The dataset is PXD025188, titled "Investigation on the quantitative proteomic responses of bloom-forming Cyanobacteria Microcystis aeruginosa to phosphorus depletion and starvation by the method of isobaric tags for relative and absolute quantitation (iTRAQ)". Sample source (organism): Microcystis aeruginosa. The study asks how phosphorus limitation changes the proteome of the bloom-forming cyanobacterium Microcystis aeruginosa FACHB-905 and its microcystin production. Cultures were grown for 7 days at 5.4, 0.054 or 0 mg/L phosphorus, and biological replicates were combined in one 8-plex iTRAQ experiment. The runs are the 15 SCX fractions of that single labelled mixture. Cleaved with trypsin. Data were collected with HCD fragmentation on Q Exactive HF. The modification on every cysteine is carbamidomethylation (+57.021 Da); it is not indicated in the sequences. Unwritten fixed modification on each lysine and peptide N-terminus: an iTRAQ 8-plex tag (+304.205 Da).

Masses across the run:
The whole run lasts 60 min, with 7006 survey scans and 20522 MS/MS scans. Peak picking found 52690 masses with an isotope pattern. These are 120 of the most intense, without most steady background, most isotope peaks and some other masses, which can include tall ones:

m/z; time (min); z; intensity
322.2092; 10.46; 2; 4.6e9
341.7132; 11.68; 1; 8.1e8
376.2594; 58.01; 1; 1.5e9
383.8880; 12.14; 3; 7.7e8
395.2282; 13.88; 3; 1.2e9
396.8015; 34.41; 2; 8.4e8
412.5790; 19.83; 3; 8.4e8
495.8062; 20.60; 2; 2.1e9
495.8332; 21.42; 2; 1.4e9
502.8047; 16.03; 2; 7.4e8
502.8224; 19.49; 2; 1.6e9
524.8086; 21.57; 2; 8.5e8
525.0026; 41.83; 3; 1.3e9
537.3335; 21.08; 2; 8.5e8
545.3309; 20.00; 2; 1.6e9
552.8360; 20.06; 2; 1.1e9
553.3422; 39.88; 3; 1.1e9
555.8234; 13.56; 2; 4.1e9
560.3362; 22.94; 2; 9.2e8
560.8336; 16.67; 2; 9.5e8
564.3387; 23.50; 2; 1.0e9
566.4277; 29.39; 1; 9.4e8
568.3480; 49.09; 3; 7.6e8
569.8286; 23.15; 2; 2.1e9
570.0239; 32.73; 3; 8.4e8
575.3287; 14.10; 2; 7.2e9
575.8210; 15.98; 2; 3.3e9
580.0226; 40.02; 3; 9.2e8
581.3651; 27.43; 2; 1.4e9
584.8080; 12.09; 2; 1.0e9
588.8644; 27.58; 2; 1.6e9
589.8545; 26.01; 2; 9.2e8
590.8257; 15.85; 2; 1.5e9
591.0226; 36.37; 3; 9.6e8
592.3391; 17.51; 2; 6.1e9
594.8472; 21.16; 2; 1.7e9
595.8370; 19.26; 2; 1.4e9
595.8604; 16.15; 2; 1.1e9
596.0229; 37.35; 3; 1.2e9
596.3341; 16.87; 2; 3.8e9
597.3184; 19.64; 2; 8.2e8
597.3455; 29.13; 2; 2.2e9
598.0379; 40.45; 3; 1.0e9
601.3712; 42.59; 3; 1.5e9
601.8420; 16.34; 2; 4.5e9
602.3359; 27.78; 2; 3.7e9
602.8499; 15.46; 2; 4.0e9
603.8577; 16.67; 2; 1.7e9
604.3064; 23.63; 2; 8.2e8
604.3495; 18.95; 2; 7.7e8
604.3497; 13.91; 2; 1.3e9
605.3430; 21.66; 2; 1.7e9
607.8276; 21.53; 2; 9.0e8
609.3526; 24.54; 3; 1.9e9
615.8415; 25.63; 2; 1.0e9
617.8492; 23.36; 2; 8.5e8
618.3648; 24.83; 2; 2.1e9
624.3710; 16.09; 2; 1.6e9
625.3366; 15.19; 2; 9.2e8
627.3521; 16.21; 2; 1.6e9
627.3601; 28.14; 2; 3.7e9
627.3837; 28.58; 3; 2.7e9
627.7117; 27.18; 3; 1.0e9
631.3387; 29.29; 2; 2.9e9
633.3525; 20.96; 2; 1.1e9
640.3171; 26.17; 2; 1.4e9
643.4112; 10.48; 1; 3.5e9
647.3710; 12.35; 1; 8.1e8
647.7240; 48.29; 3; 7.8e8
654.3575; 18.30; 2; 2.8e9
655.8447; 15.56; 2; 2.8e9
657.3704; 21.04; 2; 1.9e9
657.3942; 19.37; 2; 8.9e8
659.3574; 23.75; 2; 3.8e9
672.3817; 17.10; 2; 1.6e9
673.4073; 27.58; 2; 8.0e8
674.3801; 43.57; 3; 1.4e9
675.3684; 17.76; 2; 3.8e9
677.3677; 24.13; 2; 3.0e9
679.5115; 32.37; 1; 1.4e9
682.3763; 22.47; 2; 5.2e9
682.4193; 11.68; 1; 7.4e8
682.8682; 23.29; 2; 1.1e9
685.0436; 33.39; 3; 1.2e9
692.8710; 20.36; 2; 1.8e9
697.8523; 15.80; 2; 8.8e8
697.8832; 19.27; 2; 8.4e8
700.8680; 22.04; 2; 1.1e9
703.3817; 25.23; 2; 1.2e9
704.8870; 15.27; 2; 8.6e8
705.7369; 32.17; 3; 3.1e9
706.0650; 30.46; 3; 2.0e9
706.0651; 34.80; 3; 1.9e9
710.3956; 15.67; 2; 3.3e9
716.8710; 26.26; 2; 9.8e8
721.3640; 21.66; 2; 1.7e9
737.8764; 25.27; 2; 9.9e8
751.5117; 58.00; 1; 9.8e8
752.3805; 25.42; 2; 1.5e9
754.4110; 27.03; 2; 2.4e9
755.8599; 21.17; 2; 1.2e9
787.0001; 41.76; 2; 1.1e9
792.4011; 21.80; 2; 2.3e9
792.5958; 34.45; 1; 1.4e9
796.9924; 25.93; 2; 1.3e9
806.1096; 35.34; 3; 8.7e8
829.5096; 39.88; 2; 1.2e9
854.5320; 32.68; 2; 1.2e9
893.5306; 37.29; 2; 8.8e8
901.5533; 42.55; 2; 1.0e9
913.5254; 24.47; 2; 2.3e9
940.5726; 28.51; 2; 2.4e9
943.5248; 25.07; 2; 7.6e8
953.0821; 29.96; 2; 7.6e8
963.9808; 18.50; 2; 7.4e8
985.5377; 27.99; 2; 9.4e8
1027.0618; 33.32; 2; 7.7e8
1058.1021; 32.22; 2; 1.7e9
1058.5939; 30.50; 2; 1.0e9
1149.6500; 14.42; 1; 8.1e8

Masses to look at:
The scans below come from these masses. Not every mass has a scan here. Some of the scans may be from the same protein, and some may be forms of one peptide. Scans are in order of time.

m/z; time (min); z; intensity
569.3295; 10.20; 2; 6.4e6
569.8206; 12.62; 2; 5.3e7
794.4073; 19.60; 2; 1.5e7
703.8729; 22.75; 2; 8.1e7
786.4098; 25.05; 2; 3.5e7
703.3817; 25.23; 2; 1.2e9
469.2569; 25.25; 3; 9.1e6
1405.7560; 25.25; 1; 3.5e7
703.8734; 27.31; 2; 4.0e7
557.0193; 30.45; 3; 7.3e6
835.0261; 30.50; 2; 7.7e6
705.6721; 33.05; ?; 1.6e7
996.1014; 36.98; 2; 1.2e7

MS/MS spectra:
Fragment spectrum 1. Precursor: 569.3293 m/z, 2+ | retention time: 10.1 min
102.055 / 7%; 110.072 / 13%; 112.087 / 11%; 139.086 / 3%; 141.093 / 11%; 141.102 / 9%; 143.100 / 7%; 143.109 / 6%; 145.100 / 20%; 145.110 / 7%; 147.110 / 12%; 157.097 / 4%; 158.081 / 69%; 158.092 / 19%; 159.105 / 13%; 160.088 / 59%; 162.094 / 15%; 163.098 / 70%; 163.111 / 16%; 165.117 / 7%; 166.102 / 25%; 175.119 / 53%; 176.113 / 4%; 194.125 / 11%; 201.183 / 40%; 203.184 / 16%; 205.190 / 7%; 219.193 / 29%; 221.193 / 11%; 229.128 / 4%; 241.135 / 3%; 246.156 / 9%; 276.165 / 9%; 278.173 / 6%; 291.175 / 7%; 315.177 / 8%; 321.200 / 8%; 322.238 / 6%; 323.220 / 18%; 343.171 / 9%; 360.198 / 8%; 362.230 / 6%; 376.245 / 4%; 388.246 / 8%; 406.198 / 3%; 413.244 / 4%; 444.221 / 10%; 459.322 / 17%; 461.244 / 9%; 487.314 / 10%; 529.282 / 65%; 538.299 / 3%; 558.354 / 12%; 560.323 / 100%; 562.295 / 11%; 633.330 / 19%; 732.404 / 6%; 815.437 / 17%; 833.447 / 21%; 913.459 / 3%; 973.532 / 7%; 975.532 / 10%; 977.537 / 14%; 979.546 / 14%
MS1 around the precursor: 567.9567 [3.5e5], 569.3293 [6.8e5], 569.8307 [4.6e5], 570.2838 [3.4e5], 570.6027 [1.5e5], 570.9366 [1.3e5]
Labelled peaks:
- 175.12: y1
- 246.16: y2
- 360.20: y3
- 461.24: y4
- 562.30: y5
- 633.33: y6
- 732.40: y7
- 158.09: y1-NH3
- 229.13: y2-NH3
- 343.17: y3-NH3
- 444.22: y4-NH3
- 487.31: b2-H2O
- 558.35: b3-H2O
- 560.32: prec-H2O^2+
- 112.09: immonium R-NH3
Interpretation: TVATTNAR
Estimated confidence: confident, 99%
Protein: DUF3386 domain-containing protein (MAE_15540, B0JV42)

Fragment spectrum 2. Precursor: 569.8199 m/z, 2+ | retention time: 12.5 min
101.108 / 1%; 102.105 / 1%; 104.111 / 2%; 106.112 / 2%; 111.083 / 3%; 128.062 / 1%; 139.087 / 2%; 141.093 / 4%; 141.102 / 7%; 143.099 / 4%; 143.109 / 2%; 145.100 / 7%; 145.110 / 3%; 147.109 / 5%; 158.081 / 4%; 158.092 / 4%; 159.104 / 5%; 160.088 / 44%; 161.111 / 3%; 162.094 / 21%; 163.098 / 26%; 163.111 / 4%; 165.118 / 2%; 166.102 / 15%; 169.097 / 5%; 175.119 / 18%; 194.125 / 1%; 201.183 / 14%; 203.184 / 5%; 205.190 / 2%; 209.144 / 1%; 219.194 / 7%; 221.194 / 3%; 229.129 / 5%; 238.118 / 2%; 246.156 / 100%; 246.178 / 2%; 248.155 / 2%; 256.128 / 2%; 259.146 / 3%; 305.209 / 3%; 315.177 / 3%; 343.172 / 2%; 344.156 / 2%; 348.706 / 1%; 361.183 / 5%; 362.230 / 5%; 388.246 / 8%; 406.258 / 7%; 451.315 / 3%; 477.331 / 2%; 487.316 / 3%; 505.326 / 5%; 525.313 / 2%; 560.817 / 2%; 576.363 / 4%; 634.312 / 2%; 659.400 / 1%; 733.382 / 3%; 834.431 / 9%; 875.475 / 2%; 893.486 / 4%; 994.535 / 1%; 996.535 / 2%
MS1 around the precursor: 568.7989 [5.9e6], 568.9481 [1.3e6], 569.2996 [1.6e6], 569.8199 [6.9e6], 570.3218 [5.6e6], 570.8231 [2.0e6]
Against scan 1, this peptide measures about 0.98 Da heavier. Shared peaks include scan 1's y1 and y2. Moved by the same mass: that scan's y3 to 361.18, y6 to 634.31, y7 to 733.38.
Labelled peaks:
- 175.12: y1
- 246.16: y2
- 361.18: y3
- 634.31: y6
- 733.38: y7
- 406.26: b1
- 505.33: b2
- 576.36: b3
- 893.49: b6
- 158.09: y1-NH3
- 229.13: y2-NH3
- 343.17: y3-H2O
- 344.16: y3-NH3
- 487.32: b2-H2O
- 659.40: b4-H2O
- 875.48: b6-H2O
- 477.33: a2
- 560.82: prec-H2O^2+
Interpretation: TVATTN(deam)AR
Estimated confidence: confident, 99%
Protein: DUF3386 domain-containing protein (MAE_15540, B0JV42)

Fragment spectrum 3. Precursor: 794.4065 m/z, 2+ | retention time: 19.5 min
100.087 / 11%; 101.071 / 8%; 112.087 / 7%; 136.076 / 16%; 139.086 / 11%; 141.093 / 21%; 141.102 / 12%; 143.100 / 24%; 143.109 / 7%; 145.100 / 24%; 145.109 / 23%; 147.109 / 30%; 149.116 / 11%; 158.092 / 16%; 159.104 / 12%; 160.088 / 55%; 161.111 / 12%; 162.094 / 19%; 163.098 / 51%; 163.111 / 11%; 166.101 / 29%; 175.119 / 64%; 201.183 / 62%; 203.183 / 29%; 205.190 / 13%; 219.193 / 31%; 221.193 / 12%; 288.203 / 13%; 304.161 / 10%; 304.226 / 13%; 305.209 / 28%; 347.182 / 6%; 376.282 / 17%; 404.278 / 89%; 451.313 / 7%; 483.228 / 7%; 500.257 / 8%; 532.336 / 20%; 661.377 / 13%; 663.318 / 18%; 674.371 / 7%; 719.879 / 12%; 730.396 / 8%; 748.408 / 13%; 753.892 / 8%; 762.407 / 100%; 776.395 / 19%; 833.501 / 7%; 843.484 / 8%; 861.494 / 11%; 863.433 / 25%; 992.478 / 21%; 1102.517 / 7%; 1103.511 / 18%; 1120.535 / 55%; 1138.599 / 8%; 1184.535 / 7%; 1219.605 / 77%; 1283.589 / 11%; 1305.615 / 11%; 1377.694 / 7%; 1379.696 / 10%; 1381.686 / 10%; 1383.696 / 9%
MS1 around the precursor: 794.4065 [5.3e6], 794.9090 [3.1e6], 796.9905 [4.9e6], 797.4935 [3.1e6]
Labelled peaks:
- 175.12: y1
- 1184.54: y9
- 404.28: b1
- 532.34: b2
- 661.38: b3
- 748.41: b4
- 861.49: b5
- 1138.60: b7
- 158.09: y1-NH3
- 500.26: y4-CH4SO
- 663.32: y5-CH4SO
- 776.40: y6-CH4SO
- 863.43: y7-CH4SO
- 992.48: y8-CH4SO
- 1120.54: y9-CH4SO
- 730.40: b4-H2O
- 843.48: b5-H2O
- 376.28: a1
- 833.50: a5
- 762.41: prec-CH4SO^2+
- 101.07: immonium Q
- 112.09: immonium R-NH3
- 136.08: immonium Y
- 305.21: intact tag
Interpretation: VQESIYNQM(ox)R
Estimated confidence: confident, 99%
Protein: DUF3386 domain-containing protein (MAE_15540, B0JV42)

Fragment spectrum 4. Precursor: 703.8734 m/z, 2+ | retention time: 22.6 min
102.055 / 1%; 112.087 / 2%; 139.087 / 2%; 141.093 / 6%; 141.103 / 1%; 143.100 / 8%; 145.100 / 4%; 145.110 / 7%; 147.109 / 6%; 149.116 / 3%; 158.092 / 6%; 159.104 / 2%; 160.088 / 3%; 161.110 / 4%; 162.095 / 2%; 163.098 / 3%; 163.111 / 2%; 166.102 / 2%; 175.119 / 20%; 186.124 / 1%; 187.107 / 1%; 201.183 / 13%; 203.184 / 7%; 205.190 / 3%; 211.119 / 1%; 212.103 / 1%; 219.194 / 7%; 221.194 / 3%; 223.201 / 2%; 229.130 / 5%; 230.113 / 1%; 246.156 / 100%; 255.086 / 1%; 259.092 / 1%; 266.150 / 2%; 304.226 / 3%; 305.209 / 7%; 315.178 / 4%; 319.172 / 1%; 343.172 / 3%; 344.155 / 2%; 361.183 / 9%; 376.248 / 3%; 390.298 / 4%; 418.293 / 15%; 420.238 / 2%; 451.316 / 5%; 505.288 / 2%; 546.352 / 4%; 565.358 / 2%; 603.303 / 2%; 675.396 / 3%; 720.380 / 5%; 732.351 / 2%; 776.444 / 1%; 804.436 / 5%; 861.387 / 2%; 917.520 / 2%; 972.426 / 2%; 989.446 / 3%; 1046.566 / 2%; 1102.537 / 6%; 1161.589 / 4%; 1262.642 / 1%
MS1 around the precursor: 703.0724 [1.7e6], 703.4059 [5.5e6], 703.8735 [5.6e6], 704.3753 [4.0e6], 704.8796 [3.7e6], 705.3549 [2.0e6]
Labelled peaks:
- 175.12: y1
- 246.16: y2
- 361.18: y3
- 603.30: y5
- 732.35: y6
- 861.39: y7
- 989.45: y8
- 418.29: b1
- 546.35: b2
- 675.40: b3
- 804.44: b4
- 917.52: b5
- 1046.57: b6
- 1161.59: b7
- 158.09: y1-NH3
- 229.13: y2-NH3
- 343.17: y3-H2O
- 344.16: y3-NH3
- 972.43: y8-NH3
- 390.30: a1
- 776.44: a4
- 259.09: int(EE)
- 102.06: immonium E
- 112.09: immonium R-NH3
- 305.21: intact tag
Interpretation: IQEELEN(deam)AR
Estimated confidence: confident, 99%
Protein: CP12 polypeptide (MAE_42295, B3DFA1)

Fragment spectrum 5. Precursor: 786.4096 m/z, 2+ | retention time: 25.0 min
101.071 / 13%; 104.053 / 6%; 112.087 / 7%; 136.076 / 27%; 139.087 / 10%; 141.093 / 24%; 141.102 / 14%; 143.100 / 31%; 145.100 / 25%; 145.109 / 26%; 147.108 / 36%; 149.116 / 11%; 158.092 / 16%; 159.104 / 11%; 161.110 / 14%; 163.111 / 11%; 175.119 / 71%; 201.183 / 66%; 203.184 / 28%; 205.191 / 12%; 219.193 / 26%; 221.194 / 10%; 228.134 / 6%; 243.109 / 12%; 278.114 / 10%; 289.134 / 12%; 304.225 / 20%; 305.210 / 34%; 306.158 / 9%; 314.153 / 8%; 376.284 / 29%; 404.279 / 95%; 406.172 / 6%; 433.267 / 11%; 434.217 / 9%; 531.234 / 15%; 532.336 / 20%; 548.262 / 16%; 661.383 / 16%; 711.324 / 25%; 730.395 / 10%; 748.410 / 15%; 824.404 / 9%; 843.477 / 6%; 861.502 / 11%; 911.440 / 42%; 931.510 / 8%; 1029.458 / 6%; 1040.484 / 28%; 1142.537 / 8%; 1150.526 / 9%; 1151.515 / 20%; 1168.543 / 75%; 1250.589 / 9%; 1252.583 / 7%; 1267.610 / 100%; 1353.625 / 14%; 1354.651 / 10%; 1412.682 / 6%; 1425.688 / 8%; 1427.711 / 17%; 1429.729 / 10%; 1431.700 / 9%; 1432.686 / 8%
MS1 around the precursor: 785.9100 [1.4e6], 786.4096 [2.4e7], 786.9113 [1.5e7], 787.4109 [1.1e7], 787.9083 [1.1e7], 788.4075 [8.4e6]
Against scan 3, the neutral mass is about 15.99 Da lighter. The peaks in common include scan 3's b1, b2, b3, b4, b5 and y1. Moved by the same mass: that scan's y9 to 1168.54.
Labelled peaks:
- 175.12: y1
- 306.16: y2
- 434.22: y3
- 548.26: y4
- 711.32: y5
- 824.40: y6
- 911.44: y7
- 1040.48: y8
- 1168.54: y9
- 404.28: b1
- 532.34: b2
- 661.38: b3
- 748.41: b4
- 861.50: b5
- 158.09: y1-NH3
- 289.13: y2-NH3
- 531.23: y4-NH3
- 1150.53: y9-H2O
- 1151.52: y9-NH3
- 730.40: b4-H2O
- 843.48: b5-H2O
- 376.28: a1
- 243.11: int(NQ)
- 278.11: int(YN)
- 406.17: int(YNQ)
- 101.07: immonium Q
- 104.05: immonium M
- 112.09: immonium R-NH3
- 136.08: immonium Y
Interpretation: VQESIYNQMR
Estimated confidence: confident, 99%
Protein: DUF3386 domain-containing protein (MAE_15540, B0JV42)

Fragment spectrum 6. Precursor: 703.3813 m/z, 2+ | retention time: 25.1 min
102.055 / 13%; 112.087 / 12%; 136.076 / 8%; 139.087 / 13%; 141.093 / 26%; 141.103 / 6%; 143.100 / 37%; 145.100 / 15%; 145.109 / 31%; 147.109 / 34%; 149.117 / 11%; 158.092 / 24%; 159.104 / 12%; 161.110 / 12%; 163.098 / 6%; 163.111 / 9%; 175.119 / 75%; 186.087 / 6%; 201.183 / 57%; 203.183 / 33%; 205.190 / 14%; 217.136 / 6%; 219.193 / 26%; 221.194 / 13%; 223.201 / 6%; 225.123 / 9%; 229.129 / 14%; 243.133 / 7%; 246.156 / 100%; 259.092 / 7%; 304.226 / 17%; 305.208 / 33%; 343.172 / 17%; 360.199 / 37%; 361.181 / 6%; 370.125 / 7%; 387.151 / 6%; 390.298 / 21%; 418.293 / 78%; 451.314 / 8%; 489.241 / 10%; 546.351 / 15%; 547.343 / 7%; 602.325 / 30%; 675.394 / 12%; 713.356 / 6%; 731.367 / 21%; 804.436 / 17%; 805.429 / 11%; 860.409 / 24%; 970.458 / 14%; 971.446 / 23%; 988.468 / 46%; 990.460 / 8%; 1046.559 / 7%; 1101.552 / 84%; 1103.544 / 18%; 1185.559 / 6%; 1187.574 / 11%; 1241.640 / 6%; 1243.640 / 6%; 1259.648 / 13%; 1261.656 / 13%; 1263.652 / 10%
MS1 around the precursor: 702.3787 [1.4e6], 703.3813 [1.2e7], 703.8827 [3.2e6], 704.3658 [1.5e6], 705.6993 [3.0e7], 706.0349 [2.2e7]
Relative to scan 4, this peptide measures about 0.98 Da lighter. Recurring here: scan 4's b1, b2, b3, b4, b6, y1 and y2. Moved by the same mass: scan 4's y3 to 360.20, y5 to 602.33, y6 to 731.37, y7 to 860.41, y8 to 988.47.
Labelled peaks:
- 175.12: y1
- 246.16: y2
- 360.20: y3
- 489.24: y4
- 602.33: y5
- 731.37: y6
- 860.41: y7
- 988.47: y8
- 418.29: b1
- 546.35: b2
- 675.39: b3
- 804.44: b4
- 1046.56: b6
- 158.09: y1-NH3
- 229.13: y2-NH3
- 343.17: y3-NH3
- 713.36: y6-H2O
- 970.46: y8-H2O
- 971.45: y8-NH3
- 390.30: a1
- 186.09: int(NA)
- 225.12: int(EL-H2O)
- 243.13: int(EL)
- 259.09: int(EE)
- 387.15: int(QEE)
- 102.06: immonium E
- 112.09: immonium R-NH3
Interpretation: IQEELENAR
Estimated confidence: confident, 99%
Protein: CP12 polypeptide (MAE_42295, B3DFA1)

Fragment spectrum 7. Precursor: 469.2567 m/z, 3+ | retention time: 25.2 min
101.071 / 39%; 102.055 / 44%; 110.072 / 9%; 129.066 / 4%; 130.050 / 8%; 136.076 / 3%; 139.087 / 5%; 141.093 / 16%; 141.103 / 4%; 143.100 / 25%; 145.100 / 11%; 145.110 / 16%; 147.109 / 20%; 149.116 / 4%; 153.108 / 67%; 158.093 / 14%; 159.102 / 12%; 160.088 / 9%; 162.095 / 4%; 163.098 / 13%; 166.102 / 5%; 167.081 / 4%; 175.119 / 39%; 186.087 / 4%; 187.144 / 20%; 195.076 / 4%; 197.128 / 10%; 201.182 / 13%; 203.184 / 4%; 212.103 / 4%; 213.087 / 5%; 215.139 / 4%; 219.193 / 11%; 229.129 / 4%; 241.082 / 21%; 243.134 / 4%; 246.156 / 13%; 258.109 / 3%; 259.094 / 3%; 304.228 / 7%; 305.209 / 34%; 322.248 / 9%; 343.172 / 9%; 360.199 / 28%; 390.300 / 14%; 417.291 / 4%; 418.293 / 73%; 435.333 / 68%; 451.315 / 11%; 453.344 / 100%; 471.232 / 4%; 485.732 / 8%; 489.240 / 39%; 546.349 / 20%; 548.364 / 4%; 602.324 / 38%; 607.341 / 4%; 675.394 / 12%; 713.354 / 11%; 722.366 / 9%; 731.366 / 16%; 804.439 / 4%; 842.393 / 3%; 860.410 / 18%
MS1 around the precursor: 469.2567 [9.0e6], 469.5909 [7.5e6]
Same neutral mass as scan 6, in a different charge state and at about the same time. Recurring here: that scan's b4, y1, y2, y3, y4, y5, y6 and y7.
Labelled peaks:
- 175.12: y1
- 246.16: y2
- 360.20: y3
- 489.24: y4
- 602.32: y5
- 731.37: y6
- 860.41: y7
- 418.29: b1
- 546.35: b2
- 675.39: b3
- 804.44: b4
- 158.09: y1-NH3
- 229.13: y2-NH3
- 343.17: y3-NH3
- 471.23: y4-H2O
- 713.35: y6-H2O
- 842.39: y7-H2O
- 485.73: y8-H2O^2+
- 390.30: a1
- 101.07: immonium Q
- 102.06: immonium E
- 305.21: intact tag
Interpretation: IQEELENAR
Estimated confidence: confident, 99%
Protein: CP12 polypeptide (MAE_42295, B3DFA1)

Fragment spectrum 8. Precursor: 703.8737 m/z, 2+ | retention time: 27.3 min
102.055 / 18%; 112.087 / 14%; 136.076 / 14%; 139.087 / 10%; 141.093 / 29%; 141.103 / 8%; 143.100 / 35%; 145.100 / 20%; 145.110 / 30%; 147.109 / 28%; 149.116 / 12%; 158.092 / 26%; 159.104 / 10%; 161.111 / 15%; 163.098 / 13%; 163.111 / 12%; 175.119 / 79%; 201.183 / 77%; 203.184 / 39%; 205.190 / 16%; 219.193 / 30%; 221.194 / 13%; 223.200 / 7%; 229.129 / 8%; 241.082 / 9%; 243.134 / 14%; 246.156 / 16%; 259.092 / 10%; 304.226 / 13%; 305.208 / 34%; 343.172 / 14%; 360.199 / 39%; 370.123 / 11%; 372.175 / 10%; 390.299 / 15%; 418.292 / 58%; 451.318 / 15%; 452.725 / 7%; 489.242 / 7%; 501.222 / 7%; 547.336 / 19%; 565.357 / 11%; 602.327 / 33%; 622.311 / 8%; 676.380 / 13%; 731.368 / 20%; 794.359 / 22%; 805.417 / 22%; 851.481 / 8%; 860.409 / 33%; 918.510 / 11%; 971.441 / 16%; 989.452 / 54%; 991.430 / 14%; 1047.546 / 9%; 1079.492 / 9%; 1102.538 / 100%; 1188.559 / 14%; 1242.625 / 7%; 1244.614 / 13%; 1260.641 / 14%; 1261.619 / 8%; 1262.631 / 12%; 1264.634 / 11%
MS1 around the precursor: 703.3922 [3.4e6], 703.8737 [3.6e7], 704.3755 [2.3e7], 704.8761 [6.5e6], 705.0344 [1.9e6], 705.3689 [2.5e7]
Same precursor as scan 4, but 5 min later. A modification may sit on another residue here, which would move the fragments between the two sites. The peaks in common include that scan's b1, y1, y2 and y8.
Labelled peaks:
- 175.12: y1
- 246.16: y2
- 360.20: y3
- 489.24: y4
- 602.33: y5
- 731.37: y6
- 860.41: y7
- 989.45: y8
- 418.29: b1
- 547.34: b2
- 676.38: b3
- 805.42: b4
- 918.51: b5
- 1047.55: b6
- 158.09: y1-NH3
- 229.13: y2-NH3
- 343.17: y3-NH3
- 971.44: y8-H2O
- 390.30: a1
- 372.18: int(EEL)
- 501.22: int(Q(deam)EEL)
- 102.06: immonium E
- 112.09: immonium R-NH3
Interpretation: IQ(deam)EELENAR
Estimated confidence: confident, 99%
Protein: CP12 polypeptide (MAE_42295, B3DFA1)

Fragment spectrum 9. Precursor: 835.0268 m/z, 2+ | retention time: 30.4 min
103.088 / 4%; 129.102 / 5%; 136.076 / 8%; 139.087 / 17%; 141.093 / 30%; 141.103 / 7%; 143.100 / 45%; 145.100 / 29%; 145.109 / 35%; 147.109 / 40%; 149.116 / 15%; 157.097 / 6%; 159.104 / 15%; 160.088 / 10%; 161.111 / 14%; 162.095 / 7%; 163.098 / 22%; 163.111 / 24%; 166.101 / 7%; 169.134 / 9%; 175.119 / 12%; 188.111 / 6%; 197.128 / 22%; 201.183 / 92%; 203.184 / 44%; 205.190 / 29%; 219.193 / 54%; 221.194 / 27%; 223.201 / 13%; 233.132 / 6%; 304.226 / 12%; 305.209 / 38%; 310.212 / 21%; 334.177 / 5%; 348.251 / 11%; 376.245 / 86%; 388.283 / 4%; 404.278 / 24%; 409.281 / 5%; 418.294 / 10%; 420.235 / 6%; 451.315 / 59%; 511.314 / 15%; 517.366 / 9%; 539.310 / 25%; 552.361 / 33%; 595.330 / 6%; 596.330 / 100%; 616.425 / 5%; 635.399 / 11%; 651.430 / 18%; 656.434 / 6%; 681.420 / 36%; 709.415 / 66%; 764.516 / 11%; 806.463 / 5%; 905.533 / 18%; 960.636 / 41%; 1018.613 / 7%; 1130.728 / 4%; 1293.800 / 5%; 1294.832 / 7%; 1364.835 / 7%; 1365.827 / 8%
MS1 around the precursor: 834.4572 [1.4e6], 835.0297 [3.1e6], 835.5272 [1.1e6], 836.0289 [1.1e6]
Labelled peaks:
- 451.32: y1
- 552.36: y2
- 651.43: y3
- 764.52: y4
- 960.64: y6
- 1130.73: y8
- 1293.80: y9
- 376.25: b1
- 539.31: b2
- 596.33: b3
- 709.42: b4
- 806.46: b5
- 905.53: b6
- 1018.61: b7
- 348.25: a1
- 511.31: a2
- 681.42: a4
- 310.21: int(IPV)
- 409.28: int(PVIV)
- 136.08: immonium Y
- 305.21: intact tag
Interpretation: AYGIPVIVTK
Estimated confidence: confident, 99%
Protein: Acetyl-CoA synthetase (MAE_32690, B0JLR7)

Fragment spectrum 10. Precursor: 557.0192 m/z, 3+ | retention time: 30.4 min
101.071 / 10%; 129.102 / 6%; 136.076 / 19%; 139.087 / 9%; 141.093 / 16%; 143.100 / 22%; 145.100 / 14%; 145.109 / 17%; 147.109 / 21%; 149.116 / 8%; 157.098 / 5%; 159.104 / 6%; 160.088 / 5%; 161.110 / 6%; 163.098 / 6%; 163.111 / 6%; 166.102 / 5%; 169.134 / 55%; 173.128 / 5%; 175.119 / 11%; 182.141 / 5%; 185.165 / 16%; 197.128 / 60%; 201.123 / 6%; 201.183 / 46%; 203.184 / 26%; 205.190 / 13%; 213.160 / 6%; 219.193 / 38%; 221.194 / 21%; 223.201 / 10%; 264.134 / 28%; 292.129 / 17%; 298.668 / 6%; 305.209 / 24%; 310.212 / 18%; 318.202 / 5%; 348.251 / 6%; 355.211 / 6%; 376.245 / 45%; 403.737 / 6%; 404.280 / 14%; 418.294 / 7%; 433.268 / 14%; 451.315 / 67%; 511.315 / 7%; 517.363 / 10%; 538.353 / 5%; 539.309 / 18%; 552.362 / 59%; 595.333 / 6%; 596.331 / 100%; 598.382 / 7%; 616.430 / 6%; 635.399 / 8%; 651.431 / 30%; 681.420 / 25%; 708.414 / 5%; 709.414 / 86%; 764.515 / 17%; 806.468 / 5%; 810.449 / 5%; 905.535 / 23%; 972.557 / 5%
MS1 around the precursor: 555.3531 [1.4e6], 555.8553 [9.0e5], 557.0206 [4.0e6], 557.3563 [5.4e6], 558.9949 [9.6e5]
The same neutral mass as scan 9, in a different charge state and at about the same time. Shared peaks include that scan's b3, b4, b5, b6, y1, y2, y3 and y4.
Labelled peaks:
- 451.32: y1
- 552.36: y2
- 651.43: y3
- 764.52: y4
- 376.25: b1
- 539.31: b2
- 596.33: b3
- 709.41: b4
- 806.47: b5
- 905.54: b6
- 348.25: a1
- 511.32: a2
- 681.42: a4
- 169.13: int(PV-CO)
- 173.13: int(VT-CO)
- 185.17: int(VI-CO)
- 197.13: int(PV)
- 201.12: int(VT)
- 213.16: int(VI)
- 310.21: int(IPV)
- 136.08: immonium Y
- 305.21: intact tag
Interpretation: AYGIPVIVTK
Estimated confidence: confident, 99%
Protein: Acetyl-CoA synthetase (MAE_32690, B0JLR7)

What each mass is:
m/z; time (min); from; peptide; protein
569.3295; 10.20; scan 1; TVATTNAR; DUF3386 domain-containing protein (B0JV42)
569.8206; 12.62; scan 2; TVATTN(deam)AR; DUF3386 domain-containing protein (B0JV42)
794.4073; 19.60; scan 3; VQESIYNQM(ox)R; DUF3386 domain-containing protein (B0JV42)
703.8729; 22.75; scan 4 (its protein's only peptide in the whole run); IQEELEN(deam)AR; CP12 polypeptide (B3DFA1) (rests on one peptide)
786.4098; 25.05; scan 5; VQESIYNQMR; DUF3386 domain-containing protein (B0JV42)
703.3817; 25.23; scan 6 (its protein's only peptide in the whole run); IQEELENAR; CP12 polypeptide (B3DFA1) (rests on one peptide)
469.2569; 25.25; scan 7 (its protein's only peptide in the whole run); IQEELENAR; CP12 polypeptide (B3DFA1) (rests on one peptide)
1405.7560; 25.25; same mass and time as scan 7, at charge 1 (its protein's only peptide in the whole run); IQEELENAR; CP12 polypeptide (B3DFA1) (rests on one peptide)
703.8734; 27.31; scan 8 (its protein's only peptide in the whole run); IQ(deam)EELENAR; CP12 polypeptide (B3DFA1) (rests on one peptide)
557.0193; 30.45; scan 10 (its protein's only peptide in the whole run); AYGIPVIVTK; Acetyl-CoA synthetase (B0JLR7) (rests on one peptide)
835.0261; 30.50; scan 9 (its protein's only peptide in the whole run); AYGIPVIVTK; Acetyl-CoA synthetase (B0JLR7) (rests on one peptide)
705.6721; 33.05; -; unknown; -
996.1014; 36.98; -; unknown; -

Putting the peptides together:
- Scans 1, 2, 3 and 5: 2 peptides of DUF3386 domain-containing protein (MAE_15540, B0JV42). These scans cover residues 2-9 and 64-73 of its 215 residues.